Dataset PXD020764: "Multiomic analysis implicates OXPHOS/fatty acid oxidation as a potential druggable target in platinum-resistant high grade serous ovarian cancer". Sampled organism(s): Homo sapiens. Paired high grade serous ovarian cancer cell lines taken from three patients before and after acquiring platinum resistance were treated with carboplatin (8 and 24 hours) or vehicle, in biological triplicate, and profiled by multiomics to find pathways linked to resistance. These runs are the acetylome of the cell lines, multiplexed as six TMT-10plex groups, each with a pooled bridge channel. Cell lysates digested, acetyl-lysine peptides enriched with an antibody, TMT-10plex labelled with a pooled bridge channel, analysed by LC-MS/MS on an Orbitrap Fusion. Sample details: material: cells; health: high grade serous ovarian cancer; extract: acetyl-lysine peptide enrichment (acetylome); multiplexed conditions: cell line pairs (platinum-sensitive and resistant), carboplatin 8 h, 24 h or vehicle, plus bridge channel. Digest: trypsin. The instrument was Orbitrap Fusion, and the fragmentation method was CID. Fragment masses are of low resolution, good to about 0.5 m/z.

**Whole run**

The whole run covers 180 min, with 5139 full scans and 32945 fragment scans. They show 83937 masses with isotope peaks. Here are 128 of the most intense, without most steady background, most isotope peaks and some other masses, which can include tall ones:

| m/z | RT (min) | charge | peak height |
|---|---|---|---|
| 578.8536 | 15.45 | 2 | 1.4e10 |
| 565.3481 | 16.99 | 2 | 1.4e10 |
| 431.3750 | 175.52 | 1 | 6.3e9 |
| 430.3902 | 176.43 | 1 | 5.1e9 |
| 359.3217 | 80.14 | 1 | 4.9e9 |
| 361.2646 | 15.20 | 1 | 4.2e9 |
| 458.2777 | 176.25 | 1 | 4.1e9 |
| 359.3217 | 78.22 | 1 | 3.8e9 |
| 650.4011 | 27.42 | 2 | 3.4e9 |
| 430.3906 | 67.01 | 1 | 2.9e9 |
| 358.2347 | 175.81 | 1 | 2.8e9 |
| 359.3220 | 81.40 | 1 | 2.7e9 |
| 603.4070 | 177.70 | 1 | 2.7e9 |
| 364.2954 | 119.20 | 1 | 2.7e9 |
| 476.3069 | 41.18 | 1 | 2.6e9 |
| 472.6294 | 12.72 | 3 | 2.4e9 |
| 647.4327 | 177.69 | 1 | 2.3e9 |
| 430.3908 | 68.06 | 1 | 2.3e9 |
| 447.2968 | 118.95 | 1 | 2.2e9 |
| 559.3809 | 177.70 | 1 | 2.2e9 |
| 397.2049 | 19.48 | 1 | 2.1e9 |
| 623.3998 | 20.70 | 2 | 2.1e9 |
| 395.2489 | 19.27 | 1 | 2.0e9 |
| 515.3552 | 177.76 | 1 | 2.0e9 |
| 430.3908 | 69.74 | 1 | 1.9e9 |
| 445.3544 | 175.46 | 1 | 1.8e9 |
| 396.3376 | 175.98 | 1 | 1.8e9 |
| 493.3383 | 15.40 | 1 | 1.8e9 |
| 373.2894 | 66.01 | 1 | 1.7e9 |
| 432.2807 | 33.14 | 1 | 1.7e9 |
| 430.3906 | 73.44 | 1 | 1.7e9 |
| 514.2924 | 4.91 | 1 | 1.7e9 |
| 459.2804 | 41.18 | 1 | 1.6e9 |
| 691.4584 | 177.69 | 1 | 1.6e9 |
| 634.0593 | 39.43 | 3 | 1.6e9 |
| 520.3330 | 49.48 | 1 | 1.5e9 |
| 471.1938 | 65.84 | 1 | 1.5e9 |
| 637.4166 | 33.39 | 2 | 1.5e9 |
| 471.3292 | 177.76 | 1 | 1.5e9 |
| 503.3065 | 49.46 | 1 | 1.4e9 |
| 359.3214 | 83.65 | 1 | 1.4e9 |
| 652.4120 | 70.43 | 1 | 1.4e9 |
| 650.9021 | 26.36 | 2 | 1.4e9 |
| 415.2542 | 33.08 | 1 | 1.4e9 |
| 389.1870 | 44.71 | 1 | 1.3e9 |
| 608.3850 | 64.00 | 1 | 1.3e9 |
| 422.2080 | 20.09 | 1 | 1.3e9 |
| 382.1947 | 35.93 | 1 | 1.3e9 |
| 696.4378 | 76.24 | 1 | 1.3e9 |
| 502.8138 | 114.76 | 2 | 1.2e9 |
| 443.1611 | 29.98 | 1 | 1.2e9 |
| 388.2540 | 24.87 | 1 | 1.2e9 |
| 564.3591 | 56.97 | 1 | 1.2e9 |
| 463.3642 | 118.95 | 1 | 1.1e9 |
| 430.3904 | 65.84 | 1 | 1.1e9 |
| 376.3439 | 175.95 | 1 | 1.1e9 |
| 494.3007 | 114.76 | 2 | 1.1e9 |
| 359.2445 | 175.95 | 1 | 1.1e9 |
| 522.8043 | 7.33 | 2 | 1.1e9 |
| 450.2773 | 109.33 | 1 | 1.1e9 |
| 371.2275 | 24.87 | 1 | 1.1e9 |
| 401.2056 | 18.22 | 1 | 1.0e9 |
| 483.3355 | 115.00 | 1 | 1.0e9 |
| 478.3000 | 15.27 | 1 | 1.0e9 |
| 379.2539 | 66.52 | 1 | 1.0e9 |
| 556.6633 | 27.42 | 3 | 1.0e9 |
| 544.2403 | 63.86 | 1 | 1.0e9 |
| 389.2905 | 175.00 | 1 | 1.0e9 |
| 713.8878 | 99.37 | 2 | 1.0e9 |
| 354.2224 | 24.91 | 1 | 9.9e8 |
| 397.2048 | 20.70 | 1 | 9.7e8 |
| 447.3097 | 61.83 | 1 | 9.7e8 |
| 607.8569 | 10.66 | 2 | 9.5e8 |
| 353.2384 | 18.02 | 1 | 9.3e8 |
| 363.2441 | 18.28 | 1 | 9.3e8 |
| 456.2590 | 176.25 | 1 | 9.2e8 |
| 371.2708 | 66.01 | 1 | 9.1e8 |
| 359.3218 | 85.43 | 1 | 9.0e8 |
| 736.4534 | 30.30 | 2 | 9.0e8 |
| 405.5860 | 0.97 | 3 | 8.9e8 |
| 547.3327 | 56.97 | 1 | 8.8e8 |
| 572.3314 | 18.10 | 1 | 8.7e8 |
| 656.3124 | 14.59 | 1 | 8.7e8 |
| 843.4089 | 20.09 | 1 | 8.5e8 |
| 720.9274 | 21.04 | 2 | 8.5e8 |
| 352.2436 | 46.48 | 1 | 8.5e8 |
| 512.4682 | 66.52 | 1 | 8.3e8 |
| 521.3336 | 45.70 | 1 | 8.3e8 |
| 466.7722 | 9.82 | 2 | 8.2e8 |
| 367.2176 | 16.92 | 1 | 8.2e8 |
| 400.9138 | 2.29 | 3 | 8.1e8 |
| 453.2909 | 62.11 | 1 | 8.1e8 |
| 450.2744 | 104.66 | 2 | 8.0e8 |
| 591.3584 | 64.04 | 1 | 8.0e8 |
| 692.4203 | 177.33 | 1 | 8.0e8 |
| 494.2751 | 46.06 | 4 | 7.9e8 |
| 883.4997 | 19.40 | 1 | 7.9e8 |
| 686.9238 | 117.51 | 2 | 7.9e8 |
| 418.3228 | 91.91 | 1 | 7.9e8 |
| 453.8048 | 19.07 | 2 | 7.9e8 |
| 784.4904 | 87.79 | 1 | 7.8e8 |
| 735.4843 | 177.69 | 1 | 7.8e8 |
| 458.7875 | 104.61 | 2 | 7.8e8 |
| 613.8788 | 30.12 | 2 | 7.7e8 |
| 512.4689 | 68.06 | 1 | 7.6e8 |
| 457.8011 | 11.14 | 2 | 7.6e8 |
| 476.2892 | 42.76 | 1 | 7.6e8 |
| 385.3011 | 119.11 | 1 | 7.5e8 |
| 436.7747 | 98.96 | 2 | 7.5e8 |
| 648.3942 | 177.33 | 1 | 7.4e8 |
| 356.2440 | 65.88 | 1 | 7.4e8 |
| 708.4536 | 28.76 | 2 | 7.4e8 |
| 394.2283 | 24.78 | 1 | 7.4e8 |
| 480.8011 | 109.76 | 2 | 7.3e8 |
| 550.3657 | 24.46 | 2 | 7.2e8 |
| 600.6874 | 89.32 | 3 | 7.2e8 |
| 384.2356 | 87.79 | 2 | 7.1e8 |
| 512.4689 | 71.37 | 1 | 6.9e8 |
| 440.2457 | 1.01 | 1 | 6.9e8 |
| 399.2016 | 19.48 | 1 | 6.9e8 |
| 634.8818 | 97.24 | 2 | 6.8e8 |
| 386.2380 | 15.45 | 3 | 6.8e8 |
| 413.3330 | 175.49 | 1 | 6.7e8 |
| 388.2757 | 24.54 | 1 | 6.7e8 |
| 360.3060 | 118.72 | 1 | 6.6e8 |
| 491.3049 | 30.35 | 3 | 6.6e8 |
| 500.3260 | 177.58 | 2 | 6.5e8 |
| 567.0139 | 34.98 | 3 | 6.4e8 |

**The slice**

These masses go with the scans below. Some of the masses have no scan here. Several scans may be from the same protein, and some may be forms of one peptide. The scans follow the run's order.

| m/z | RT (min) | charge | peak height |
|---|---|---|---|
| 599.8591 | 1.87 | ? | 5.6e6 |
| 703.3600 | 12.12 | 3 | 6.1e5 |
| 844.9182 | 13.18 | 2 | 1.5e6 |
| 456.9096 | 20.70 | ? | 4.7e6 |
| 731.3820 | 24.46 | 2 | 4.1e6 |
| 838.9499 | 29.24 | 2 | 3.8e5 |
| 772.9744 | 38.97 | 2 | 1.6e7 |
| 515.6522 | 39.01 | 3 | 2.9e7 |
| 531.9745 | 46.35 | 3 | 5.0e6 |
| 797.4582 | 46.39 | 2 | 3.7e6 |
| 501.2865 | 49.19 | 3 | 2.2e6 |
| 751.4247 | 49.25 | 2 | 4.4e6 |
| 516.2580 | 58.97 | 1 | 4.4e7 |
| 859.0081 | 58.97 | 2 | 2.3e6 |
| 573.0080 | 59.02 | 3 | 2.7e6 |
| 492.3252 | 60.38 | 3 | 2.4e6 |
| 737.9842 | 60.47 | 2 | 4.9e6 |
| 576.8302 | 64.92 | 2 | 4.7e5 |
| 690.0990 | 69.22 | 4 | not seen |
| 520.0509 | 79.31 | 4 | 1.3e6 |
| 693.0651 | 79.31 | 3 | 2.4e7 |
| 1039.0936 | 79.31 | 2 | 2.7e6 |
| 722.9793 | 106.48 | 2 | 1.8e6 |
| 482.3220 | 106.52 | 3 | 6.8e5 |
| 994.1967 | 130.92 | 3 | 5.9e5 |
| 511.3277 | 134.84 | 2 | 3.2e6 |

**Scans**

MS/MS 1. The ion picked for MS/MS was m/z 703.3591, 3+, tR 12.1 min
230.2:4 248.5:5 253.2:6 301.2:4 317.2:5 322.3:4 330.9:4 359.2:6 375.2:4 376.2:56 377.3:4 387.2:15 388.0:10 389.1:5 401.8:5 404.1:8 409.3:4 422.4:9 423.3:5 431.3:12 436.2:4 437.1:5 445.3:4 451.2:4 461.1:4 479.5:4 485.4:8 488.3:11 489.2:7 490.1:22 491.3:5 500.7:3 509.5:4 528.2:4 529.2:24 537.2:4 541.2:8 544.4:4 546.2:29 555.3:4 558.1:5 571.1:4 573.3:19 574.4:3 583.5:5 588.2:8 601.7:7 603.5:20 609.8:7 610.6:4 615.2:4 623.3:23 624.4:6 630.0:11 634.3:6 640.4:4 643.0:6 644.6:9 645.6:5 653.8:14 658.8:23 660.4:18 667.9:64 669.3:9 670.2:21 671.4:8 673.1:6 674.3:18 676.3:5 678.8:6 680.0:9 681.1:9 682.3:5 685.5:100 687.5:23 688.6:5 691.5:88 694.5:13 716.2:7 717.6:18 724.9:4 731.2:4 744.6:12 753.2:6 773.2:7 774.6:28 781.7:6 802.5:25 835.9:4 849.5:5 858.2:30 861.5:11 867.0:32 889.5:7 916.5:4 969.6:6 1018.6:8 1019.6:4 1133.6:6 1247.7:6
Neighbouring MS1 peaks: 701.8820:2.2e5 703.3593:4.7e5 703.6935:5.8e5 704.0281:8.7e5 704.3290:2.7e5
Sequence: (+229.16)-ASGTQGASEDNSGGGGK(+42.01)K(+229.16) 99%
Protein: Retinoic acid-induced protein 1 (RAI1, Q7Z5J4)
Peak assignments: 376.2 y(1), 603.5 y(3), 660.4 y(4), 774.6 y(6), 861.5 y(7), 431.3 y(7) 2+, 488.3 y(8) 2+, 653.8 y(11) 2+, 301.2 b(1), 445.3 b(3), 674.3 b(5), 802.5 b(7), 889.5 b(8), 1018.6 b(9), 1133.6 b(10), 1247.7 b(11), 667.9 b(12) 2+, 867.0 b(17) 2+, 658.8 b(12)-H2O 2+, 687.5 b(13)-H2O 2+, 744.6 b(15)-H2O 2+, 529.2 y(2)-NH3 or b(4)-NH3, 717.6 y(5) or y(13) 2+, 377.3 y(1) isotope, 1019.6 b(9) isotope

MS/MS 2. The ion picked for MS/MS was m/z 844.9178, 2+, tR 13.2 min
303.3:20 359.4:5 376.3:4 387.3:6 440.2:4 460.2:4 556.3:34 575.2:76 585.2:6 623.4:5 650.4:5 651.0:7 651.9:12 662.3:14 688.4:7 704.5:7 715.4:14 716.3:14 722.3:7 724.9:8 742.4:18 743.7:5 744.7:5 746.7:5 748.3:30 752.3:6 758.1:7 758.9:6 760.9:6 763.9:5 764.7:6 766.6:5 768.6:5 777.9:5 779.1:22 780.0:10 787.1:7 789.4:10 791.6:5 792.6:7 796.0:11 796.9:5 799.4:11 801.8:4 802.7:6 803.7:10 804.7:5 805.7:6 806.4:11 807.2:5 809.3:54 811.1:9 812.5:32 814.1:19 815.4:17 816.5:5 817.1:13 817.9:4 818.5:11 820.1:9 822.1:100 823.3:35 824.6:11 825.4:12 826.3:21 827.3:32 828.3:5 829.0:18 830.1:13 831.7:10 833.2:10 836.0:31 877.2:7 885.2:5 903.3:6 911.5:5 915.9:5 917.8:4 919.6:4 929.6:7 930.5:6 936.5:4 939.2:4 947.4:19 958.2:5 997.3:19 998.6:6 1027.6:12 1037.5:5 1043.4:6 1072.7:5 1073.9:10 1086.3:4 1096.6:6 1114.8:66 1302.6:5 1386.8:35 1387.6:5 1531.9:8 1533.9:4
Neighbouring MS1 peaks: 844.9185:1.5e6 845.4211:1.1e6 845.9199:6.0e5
Sequence: (+229.16)-ETDSPSTPGK(+42.01)DQR 99%
Protein: Retinoic acid-induced protein 1 (RAI1, Q7Z5J4)
Peak assignments: 303.3 y(2), 742.4 y(6), 1027.6 y(9), 1114.8 y(10), 460.2 b(2), 575.2 b(3), 662.3 b(4), 947.4 b(7), 1386.8 b(11), 825.4 y(7)-H2O, 826.3 y(7)-NH3, 1096.6 y(10)-H2O, 929.6 b(7)-H2O, 836.0 parent-H2O 2+, 1387.6 b(11) isotope

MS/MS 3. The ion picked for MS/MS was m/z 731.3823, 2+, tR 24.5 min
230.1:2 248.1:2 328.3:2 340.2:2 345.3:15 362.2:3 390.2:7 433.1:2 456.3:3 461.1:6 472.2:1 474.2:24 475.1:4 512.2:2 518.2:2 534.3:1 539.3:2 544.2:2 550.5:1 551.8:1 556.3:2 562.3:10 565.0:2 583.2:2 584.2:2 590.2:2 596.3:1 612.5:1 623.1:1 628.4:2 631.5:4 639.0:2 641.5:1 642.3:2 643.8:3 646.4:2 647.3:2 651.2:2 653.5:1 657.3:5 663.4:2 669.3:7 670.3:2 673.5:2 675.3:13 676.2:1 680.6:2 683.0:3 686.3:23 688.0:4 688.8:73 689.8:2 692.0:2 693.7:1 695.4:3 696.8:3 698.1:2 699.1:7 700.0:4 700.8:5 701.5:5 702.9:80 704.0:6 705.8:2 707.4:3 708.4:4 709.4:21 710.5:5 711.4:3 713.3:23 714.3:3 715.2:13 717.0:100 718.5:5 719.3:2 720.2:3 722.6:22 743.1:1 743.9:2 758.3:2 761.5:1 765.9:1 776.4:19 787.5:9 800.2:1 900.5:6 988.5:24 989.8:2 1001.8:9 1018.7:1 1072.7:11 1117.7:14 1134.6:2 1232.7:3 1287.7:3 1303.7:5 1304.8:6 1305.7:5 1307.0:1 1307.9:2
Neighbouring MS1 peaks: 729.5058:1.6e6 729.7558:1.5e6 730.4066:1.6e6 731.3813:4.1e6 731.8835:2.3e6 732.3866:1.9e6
Sequence: (+229.16)-C(+57.02)ATITPDEK(+42.01)R 99%
Protein: Isocitrate dehydrogenase [NADP] cytoplasmic (IDH1, O75874)
Peak assignments: 345.3 y(2), 474.2 y(3), 686.3 y(5), 787.5 y(6), 900.5 y(7), 1001.8 y(8), 1072.7 y(9), 390.2 b(1), 562.3 b(3), 675.3 b(4), 776.4 b(5), 988.5 b(7), 1117.7 b(8), 1287.7 b(9), 456.3 y(3)-H2O, 669.3 y(5)-NH3, 657.3 b(4)-H2O, 362.2 a(1), 722.6 parent-H2O 2+, 475.1 y(3) isotope, 670.3 y(5)-NH3 isotope, 676.2 b(4) isotope

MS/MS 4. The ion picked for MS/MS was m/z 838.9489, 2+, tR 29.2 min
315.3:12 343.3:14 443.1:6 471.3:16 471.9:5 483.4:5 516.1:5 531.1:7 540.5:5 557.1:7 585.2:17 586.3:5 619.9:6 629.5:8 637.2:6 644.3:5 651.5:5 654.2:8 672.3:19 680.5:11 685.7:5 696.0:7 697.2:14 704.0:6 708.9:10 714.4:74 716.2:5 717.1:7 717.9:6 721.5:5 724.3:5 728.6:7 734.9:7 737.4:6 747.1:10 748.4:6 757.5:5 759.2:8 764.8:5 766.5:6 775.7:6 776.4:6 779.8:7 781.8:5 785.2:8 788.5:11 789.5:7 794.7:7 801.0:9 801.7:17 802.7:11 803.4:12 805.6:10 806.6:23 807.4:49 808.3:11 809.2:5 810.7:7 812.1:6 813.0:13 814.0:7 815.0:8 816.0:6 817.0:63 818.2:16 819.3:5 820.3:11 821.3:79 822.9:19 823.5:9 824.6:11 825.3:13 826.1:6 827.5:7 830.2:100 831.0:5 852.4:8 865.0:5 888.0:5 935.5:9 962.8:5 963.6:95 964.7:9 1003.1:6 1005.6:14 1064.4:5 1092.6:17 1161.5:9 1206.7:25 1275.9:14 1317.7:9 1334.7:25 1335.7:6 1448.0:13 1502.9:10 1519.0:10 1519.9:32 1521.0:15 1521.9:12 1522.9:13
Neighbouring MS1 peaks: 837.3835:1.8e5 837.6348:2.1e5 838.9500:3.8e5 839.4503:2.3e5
Sequence: (+229.16)-LQNSYQPTNK(+42.01)GR 99%
Protein: Probable ATP-dependent RNA helicase DDX46 (DDX46, Q7L014)
Peak assignments: 714.4 y(6), 1005.6 y(8), 1092.6 y(9), 1206.7 y(10), 1334.7 y(11), 343.3 b(1), 471.3 b(2), 672.3 b(4), 963.6 b(6), 1502.9 b(11), 824.6 y(7)-H2O, 1317.7 y(11)-NH3, 315.3 a(1), 830.2 parent-H2O 2+, 964.7 b(6) isotope, 1335.7 y(11) isotope

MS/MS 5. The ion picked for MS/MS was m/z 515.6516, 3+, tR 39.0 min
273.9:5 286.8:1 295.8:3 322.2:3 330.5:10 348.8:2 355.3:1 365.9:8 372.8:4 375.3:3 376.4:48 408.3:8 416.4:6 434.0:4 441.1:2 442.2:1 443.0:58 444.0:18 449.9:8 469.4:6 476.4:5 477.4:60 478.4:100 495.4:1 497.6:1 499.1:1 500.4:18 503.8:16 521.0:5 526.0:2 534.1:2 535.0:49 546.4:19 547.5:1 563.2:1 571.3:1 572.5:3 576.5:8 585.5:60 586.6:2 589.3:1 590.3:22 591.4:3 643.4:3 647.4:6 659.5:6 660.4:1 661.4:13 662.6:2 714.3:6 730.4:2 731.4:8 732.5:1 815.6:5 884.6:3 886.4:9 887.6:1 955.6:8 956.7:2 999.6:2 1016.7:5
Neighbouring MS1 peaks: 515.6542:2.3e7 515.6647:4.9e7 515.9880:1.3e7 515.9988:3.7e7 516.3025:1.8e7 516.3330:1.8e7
Sequence: (+229.16)-TSTGAPAAIK(+42.01)K(+229.16) 90%; alternatively (+229.16)-TSTAGPAAIK(+42.01)K(+229.16) 10%
Protein: Macrophage-capping protein (CAPG, P40121)
Peak assignments, assuming the first: 376.4 y(1), 546.4 y(2), 273.9 y(2) 2+, 659.5 y(3), 330.5 y(3) 2+, 730.4 y(4), 365.9 y(4) 2+, 449.9 y(6) 2+, 647.4 b(5), 372.8 b(6) 2+, 815.6 b(7), 408.3 b(7) 2+, 886.4 b(8), 999.6 b(9), 500.4 b(9) 2+, 585.5 b(10) 2+, 547.5 y(2) isotope, 660.4 y(3) isotope, 887.6 b(8) isotope

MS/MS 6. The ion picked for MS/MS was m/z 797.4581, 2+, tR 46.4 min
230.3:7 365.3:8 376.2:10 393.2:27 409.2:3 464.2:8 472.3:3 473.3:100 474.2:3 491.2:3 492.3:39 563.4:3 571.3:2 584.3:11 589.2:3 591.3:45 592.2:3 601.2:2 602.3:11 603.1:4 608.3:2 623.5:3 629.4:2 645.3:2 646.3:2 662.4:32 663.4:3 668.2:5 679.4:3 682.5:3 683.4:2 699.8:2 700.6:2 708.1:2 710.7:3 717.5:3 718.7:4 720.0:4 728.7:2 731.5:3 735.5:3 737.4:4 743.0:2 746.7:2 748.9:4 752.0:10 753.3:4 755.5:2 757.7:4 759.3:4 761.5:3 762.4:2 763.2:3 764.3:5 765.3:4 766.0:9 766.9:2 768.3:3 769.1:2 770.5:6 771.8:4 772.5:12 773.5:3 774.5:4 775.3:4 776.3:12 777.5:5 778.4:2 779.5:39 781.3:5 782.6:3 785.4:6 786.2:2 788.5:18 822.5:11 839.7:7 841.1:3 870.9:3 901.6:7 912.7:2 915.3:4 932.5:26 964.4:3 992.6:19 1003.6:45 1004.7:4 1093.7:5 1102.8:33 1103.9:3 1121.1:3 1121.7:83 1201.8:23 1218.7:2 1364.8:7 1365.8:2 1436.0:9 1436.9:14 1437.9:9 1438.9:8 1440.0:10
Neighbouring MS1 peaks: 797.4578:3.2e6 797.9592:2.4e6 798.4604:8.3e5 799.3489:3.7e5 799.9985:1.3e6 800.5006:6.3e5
Sequence: (+229.16)-YVVAC(+57.02)K(+42.01)EPK(+229.16) 99%
Protein: SAGA-associated factor 29 (SGF29, Q96ES7)
Peak assignments: 376.2 y(1), 473.3 y(2), 602.3 y(3), 772.5 y(4), 932.5 y(5), 1003.6 y(6), 1102.8 y(7), 1201.8 y(8), 393.2 b(1), 492.3 b(2), 591.3 b(3), 662.4 b(4), 822.5 b(5), 992.6 b(6), 1121.7 b(7), 1218.7 b(8), 584.3 y(3)-H2O, 755.5 y(4)-NH3, 365.3 a(1), 563.4 a(3), 788.5 parent-H2O 2+, 474.2 y(2) isotope, 592.2 b(3) isotope, 603.1 y(3) isotope, 663.4 b(4) isotope, 773.5 y(4) isotope, 1004.7 y(6) isotope, 1103.9 y(7) isotope

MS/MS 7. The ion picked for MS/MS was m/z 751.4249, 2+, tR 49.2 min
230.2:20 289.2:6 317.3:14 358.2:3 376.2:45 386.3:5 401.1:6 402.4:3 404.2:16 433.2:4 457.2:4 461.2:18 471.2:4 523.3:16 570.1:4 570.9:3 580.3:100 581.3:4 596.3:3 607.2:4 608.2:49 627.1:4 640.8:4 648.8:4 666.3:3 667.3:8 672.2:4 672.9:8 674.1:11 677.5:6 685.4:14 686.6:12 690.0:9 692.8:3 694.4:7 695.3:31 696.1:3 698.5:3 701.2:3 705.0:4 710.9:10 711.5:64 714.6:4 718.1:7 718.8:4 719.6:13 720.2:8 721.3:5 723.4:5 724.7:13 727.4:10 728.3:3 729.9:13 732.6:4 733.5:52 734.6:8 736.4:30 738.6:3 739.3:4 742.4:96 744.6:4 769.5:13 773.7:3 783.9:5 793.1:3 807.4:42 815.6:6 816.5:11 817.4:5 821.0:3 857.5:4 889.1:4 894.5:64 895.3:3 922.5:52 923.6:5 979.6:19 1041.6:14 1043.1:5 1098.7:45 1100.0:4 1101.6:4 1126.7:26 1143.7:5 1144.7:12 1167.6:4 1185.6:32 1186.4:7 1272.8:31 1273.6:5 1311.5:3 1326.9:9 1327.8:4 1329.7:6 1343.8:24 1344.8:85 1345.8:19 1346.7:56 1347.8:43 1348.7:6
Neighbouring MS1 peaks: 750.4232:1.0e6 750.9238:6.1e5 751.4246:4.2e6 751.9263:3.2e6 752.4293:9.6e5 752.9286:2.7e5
Sequence: (+229.16)-SSGFSGK(+42.01)GFK(+229.16) 99%
Protein: Probable ATP-dependent RNA helicase DDX46 (DDX46, Q7L014)
Peak assignments: 523.3 y(2), 580.3 y(3), 807.4 y(5), 894.5 y(6), 1041.6 y(7), 1098.7 y(8), 1185.6 y(9), 317.3 b(1), 404.2 b(2), 461.2 b(3), 608.2 b(4), 695.3 b(5), 922.5 b(7), 979.6 b(8), 358.2 y(1)-H2O, 1167.6 y(9)-H2O, 386.3 b(2)-H2O, 289.2 a(1), 433.2 a(3), 667.3 a(5), 376.2 y(1) or a(2), 742.4 parent-H2O 2+, 581.3 y(3) isotope, 923.6 b(7) isotope, 1186.4 y(9) isotope

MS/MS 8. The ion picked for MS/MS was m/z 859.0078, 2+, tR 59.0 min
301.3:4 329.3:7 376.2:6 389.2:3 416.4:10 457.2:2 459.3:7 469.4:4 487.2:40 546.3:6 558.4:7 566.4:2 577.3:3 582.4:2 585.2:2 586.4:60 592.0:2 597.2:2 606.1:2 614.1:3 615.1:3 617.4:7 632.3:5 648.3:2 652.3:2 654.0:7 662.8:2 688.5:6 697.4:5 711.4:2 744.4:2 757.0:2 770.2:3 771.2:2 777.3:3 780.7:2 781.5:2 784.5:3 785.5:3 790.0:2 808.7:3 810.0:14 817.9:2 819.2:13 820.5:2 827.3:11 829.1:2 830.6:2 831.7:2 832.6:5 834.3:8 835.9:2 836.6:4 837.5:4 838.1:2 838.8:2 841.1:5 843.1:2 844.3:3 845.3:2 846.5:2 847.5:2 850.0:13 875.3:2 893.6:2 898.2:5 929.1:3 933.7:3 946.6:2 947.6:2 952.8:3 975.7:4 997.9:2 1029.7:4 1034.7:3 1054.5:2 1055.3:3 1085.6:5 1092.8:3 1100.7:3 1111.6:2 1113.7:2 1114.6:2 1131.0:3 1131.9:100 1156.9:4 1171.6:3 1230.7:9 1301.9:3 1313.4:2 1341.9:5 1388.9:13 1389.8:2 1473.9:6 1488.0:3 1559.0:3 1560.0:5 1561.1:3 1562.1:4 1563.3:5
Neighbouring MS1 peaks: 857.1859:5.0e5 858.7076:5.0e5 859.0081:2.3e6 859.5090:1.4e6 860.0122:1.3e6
Sequence: (+229.16)-VSAVPTNMAAK(+42.01)K(+229.16) 99%
Protein: Zinc finger RNA-binding protein (ZFR, Q96KR1)
Peak assignments: 376.2 y(1), 546.3 y(2), 617.4 y(3), 688.5 y(4), 933.7 y(6), 1034.7 y(7), 1131.9 y(8), 1230.7 y(9), 1301.9 y(10), 1388.9 y(11), 329.3 b(1), 416.4 b(2), 487.2 b(3), 586.4 b(4), 784.5 b(6), 1029.7 b(8), 1100.7 b(9), 1171.6 b(10), 1341.9 b(11), 1113.7 y(8)-H2O, 1114.6 y(8)-NH3, 469.4 b(3)-H2O, 301.3 a(1), 459.3 a(3), 558.4 a(4), 850.0 parent-H2O 2+, 1389.8 y(11) isotope

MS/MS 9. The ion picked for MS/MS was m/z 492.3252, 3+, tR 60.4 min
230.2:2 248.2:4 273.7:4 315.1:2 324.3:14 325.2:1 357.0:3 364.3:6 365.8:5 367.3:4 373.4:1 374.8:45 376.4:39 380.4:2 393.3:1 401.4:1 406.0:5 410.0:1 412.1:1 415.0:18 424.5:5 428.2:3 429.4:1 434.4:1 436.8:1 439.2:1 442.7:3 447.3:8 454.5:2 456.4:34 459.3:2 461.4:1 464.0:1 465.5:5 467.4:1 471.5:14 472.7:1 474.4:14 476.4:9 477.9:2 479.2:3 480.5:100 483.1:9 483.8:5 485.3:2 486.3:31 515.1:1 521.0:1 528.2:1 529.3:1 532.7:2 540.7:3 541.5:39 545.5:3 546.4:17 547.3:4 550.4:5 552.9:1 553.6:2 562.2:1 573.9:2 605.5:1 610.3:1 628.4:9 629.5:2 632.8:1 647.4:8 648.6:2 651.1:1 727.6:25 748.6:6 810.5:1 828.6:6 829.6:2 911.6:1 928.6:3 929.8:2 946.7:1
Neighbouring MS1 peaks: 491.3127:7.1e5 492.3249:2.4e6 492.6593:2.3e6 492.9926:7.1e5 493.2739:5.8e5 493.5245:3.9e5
Sequence: (+229.16)-VVTVVTTK(+42.01)K(+229.16) 99%
Protein: Probable ATP-dependent RNA helicase DDX46 (DDX46, Q7L014)
Peak assignments: 376.4 y(1), 546.4 y(2), 273.7 y(2) 2+, 647.4 y(3), 324.3 y(3) 2+, 748.6 y(4), 374.8 y(4) 2+, 424.5 y(5) 2+, 573.9 y(8) 2+, 428.2 b(2), 628.4 b(4), 727.6 b(5), 364.3 b(5) 2+, 828.6 b(6), 415.0 b(6) 2+, 550.4 b(8) 2+, 928.6 y(6)-H2O, 406.0 b(6)-H2O 2+, 456.4 b(7)-H2O 2+, 541.5 b(8)-H2O 2+, 486.3 parent-H2O 3+, 429.4 b(2) isotope, 547.3 y(2) isotope, 629.5 b(4) isotope, 829.6 b(6) isotope

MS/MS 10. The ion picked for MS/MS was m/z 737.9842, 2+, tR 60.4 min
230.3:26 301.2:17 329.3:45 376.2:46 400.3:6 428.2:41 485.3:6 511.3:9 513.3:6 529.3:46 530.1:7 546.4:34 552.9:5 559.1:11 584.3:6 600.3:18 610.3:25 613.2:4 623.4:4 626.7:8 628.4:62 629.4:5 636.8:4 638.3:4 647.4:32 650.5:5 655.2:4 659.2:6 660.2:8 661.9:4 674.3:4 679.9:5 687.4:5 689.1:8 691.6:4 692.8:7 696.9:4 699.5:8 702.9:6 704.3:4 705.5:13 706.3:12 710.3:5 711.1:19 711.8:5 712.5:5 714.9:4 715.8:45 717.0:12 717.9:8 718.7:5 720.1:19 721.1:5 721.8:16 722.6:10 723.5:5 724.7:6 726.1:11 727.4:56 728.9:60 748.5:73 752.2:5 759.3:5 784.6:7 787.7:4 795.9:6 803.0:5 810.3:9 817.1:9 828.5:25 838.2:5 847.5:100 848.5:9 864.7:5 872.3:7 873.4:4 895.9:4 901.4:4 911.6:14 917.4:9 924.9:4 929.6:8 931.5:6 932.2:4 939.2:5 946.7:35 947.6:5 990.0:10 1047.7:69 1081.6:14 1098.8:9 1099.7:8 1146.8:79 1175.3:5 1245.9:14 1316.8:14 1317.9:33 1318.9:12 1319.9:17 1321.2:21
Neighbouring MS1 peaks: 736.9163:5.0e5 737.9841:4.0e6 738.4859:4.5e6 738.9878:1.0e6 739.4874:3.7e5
The same neutral mass as scan 9, at another charge and at about the same time. Recurring here: that scan's b(2), b(4), b(5), b(6), y(1), y(2), y(3) and y(4).
Sequence: (+229.16)-VVTVVTTK(+42.01)K(+229.16) 99%
Protein: Probable ATP-dependent RNA helicase DDX46 (DDX46, Q7L014)
Peak assignments: 376.2 y(1), 546.4 y(2), 647.4 y(3), 748.5 y(4), 847.5 y(5), 946.7 y(6), 1047.7 y(7), 1146.8 y(8), 329.3 b(1), 428.2 b(2), 529.3 b(3), 628.4 b(4), 727.4 b(5), 828.5 b(6), 929.6 b(7), 1099.7 b(8), 511.3 b(3)-H2O, 610.3 b(4)-H2O, 911.6 b(7)-H2O, 1081.6 b(8)-H2O, 301.2 a(1), 400.3 a(2), 699.5 a(5), 728.9 parent-H2O 2+, 848.5 y(5) isotope, 947.6 y(6) isotope

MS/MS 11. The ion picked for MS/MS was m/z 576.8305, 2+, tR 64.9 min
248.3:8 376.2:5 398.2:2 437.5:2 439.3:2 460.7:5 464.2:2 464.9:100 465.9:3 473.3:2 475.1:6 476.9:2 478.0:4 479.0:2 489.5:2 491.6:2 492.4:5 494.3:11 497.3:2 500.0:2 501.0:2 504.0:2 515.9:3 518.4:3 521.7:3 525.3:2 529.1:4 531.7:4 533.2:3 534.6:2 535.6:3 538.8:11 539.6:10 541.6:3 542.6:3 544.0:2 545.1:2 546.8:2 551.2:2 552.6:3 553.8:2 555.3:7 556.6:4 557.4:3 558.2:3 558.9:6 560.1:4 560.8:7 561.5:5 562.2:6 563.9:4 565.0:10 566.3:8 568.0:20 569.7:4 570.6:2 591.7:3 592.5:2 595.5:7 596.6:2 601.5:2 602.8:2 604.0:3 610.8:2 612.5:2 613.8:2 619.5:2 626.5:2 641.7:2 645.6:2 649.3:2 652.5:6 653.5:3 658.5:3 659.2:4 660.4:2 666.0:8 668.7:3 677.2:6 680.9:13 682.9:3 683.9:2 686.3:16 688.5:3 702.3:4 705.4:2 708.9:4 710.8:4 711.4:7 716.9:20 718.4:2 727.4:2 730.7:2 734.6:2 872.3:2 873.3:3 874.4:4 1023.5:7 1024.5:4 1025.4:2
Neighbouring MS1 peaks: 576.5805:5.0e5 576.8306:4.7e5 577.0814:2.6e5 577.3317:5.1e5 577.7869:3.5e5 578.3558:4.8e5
Sequence: no peptide assigned

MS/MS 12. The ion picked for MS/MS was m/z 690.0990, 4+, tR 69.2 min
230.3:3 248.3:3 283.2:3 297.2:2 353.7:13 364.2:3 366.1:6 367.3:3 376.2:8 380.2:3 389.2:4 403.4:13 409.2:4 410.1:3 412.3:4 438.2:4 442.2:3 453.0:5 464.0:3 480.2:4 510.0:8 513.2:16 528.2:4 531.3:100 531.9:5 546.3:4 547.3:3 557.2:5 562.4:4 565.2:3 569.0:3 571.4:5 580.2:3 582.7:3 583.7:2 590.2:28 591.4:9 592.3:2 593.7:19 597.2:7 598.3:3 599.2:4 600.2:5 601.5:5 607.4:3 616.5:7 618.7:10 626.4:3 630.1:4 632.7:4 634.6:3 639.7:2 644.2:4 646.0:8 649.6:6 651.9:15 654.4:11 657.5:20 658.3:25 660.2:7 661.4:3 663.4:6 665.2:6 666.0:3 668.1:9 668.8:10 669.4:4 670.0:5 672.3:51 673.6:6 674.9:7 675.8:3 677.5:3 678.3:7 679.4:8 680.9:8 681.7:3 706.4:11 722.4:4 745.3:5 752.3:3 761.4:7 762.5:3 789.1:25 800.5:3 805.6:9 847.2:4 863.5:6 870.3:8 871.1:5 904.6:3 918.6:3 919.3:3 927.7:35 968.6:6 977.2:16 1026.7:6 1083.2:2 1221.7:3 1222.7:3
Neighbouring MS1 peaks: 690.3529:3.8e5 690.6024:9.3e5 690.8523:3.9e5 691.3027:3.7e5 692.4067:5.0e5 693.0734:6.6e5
Sequence: (+229.16)-HLILVVNYSC(+57.02)PNHYEDYVHR 99%
Protein: Probable ATP-dependent RNA helicase DDX46 (DDX46, Q7L014)
Peak assignments: 789.1 y(12) 2+, 870.3 y(13) 2+, 927.7 y(14) 2+, 618.7 y(14) 3+, 977.2 y(15) 2+, 651.9 y(15) 3+, 353.7 b(4) 2+, 805.6 b(5), 403.4 b(5) 2+, 904.6 b(6), 672.3 y(5)-NH3, 646.0 y(15)-H2O 3+ or y(15)-NH3 3+

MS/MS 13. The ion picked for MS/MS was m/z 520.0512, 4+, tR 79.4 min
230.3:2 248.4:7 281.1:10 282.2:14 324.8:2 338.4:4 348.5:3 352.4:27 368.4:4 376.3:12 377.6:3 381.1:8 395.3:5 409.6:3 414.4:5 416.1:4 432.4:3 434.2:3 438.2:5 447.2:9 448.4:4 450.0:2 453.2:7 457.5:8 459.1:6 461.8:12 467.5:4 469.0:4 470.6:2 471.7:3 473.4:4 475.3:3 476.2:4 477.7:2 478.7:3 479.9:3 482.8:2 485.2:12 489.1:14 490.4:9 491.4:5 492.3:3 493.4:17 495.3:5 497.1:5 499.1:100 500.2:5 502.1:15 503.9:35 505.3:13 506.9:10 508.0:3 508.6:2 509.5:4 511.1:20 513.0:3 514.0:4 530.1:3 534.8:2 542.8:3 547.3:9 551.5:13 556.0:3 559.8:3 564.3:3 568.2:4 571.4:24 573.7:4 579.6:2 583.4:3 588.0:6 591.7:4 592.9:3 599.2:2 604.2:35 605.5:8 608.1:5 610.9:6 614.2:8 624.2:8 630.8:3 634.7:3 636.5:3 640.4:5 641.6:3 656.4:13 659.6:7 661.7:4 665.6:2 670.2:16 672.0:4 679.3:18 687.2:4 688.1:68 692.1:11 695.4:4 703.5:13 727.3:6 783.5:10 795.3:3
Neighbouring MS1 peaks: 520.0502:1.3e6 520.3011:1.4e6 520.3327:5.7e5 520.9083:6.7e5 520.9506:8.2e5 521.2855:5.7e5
Sequence: (+229.16)-INFVGGNK(+42.01)LQSTGNK(+229.16) 99%
Protein: Zinc finger RNA-binding protein (ZFR, Q96KR1)
Peak assignments: 376.3 y(1), 490.4 y(2), 547.3 y(3), 489.1 y(7) 2+, 688.1 y(11) 2+, 604.2 b(3), 703.5 b(4), 551.5 b(8) 2+, 457.5 b(2) or b(7)-H2O 2+

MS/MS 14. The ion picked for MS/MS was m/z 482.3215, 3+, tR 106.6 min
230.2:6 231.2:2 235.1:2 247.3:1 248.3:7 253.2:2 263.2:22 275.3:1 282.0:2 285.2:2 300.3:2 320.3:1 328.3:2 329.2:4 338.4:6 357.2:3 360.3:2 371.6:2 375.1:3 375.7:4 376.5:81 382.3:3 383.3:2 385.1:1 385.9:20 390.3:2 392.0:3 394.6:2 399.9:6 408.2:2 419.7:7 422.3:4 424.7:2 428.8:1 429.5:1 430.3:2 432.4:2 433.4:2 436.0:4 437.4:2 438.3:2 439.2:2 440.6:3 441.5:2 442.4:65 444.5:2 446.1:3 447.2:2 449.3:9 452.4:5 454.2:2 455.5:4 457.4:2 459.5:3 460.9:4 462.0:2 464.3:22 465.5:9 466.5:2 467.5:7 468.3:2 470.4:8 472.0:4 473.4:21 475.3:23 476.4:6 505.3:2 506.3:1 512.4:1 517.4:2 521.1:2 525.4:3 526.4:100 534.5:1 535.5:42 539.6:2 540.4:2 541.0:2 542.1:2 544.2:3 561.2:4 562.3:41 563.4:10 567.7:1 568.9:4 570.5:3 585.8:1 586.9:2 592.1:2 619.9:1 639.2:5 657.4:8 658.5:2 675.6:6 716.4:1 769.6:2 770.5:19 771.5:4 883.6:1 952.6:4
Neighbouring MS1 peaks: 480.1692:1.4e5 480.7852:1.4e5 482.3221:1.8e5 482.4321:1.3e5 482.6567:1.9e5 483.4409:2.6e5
Sequence: (+229.16)-GLVASLISVK(+229.16) 99%
Protein: Structural maintenance of chromosomes protein 2 (SMC2, O95347)
Peak assignments: 475.3 y(2), 562.3 y(3), 570.5 b(4), 770.5 b(6), 442.4 b(7) 2+, 535.5 b(9) 2+, 457.4 y(2)-H2O, 382.3 b(2)-H2O, 952.6 b(8)-H2O, 526.4 b(9)-H2O 2+, 376.5 y(1) or b(6)-H2O 2+, 385.9 b(6) 2+ or y(5)-H2O 2+, 476.4 y(2) isotope, 563.4 y(3) isotope

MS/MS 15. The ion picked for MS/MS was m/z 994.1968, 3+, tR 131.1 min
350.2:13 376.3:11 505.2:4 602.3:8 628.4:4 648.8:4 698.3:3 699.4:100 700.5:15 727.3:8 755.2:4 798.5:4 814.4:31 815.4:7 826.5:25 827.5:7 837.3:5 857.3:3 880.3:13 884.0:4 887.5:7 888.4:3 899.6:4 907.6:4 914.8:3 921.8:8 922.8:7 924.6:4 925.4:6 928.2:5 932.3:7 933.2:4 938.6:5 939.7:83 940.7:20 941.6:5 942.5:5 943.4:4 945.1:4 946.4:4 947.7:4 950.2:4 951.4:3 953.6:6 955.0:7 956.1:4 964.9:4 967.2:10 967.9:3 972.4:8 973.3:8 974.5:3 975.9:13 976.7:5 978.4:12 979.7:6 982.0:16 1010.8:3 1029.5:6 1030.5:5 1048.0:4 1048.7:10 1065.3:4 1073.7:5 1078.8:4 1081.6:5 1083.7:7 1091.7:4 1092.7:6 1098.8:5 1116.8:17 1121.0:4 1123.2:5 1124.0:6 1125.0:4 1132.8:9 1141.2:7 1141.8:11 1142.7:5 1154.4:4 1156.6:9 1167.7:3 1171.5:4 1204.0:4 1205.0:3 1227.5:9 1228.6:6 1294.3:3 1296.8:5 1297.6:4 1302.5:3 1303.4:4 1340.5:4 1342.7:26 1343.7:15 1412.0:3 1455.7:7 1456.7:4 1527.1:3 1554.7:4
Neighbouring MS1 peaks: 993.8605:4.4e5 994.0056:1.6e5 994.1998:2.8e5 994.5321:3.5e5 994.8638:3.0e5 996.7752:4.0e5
Sequence: none found

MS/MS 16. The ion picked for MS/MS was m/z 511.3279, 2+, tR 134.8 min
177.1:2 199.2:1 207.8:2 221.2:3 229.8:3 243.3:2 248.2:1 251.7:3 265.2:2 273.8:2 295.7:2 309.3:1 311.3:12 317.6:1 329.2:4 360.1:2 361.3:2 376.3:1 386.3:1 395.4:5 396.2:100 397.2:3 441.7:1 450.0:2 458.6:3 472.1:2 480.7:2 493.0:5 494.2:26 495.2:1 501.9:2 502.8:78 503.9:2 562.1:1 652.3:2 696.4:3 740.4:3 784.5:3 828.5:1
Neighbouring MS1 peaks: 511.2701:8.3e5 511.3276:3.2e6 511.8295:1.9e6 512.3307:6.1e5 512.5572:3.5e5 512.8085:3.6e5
Sequence: not identified

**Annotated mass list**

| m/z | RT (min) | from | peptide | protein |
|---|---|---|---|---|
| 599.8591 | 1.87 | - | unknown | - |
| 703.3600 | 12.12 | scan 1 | (+229.16)-ASGTQGASEDNSGGGGK(+42.01)K(+229.16) | RAI1 |
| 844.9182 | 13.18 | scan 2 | (+229.16)-ETDSPSTPGK(+42.01)DQR | RAI1 |
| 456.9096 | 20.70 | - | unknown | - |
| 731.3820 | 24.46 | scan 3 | (+229.16)-C(+57.02)ATITPDEK(+42.01)R | IDH1 |
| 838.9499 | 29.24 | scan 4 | (+229.16)-LQNSYQPTNK(+42.01)GR | DDX46 |
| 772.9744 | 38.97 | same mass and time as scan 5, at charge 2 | (+229.16)-TSTGAPAAIK(+42.01)K(+229.16) | CAPG |
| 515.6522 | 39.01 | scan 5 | (+229.16)-TSTGAPAAIK(+42.01)K(+229.16) | CAPG |
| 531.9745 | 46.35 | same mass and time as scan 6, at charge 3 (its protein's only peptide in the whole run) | (+229.16)-YVVAC(+57.02)K(+42.01)EPK(+229.16) | SGF29 (rests on one peptide) |
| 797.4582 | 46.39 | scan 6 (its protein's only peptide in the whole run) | (+229.16)-YVVAC(+57.02)K(+42.01)EPK(+229.16) | SGF29 (rests on one peptide) |
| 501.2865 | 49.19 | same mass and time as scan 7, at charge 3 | (+229.16)-SSGFSGK(+42.01)GFK(+229.16) | DDX46 |
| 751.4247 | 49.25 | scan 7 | (+229.16)-SSGFSGK(+42.01)GFK(+229.16) | DDX46 |
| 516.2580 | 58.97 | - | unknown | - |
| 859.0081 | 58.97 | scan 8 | (+229.16)-VSAVPTNMAAK(+42.01)K(+229.16) | ZFR |
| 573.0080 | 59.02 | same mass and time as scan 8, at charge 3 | (+229.16)-VSAVPTNMAAK(+42.01)K(+229.16) | ZFR |
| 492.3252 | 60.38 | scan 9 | (+229.16)-VVTVVTTK(+42.01)K(+229.16) | DDX46 |
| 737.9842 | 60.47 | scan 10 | (+229.16)-VVTVVTTK(+42.01)K(+229.16) | DDX46 |
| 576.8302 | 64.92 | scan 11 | unknown | - |
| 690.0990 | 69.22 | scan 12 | (+229.16)-HLILVVNYSC(+57.02)PNHYEDYVHR | DDX46 |
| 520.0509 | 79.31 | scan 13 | (+229.16)-INFVGGNK(+42.01)LQSTGNK(+229.16) | ZFR |
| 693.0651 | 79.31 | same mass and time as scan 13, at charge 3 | (+229.16)-INFVGGNK(+42.01)LQSTGNK(+229.16) | ZFR |
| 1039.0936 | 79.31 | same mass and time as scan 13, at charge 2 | (+229.16)-INFVGGNK(+42.01)LQSTGNK(+229.16) | ZFR |
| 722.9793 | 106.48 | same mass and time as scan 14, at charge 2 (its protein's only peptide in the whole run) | (+229.16)-GLVASLISVK(+229.16) | SMC2 (rests on one peptide) |
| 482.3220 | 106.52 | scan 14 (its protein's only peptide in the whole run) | (+229.16)-GLVASLISVK(+229.16) | SMC2 (rests on one peptide) |
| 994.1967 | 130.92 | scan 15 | unknown | - |
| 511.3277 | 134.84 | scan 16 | unknown | - |

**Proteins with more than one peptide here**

- Scans 1 and 2: 2 peptides of Retinoic acid-induced protein 1 (RAI1, Q7Z5J4). These scans cover residues 1130-1142 and 1481-1498 of its 1906 residues.
- Scans 4, 7, 9, 10 and 12: 4 peptides of Probable ATP-dependent RNA helicase DDX46 (DDX46, Q7L014). These scans cover residues 264-272, 687-706, 770-779 and 1016-1027 of its 1031 residues.
- Scans 8 and 13: 2 peptides of Zinc finger RNA-binding protein (ZFR, Q96KR1). These scans cover residues 485-496 and 502-516 of its 1074 residues.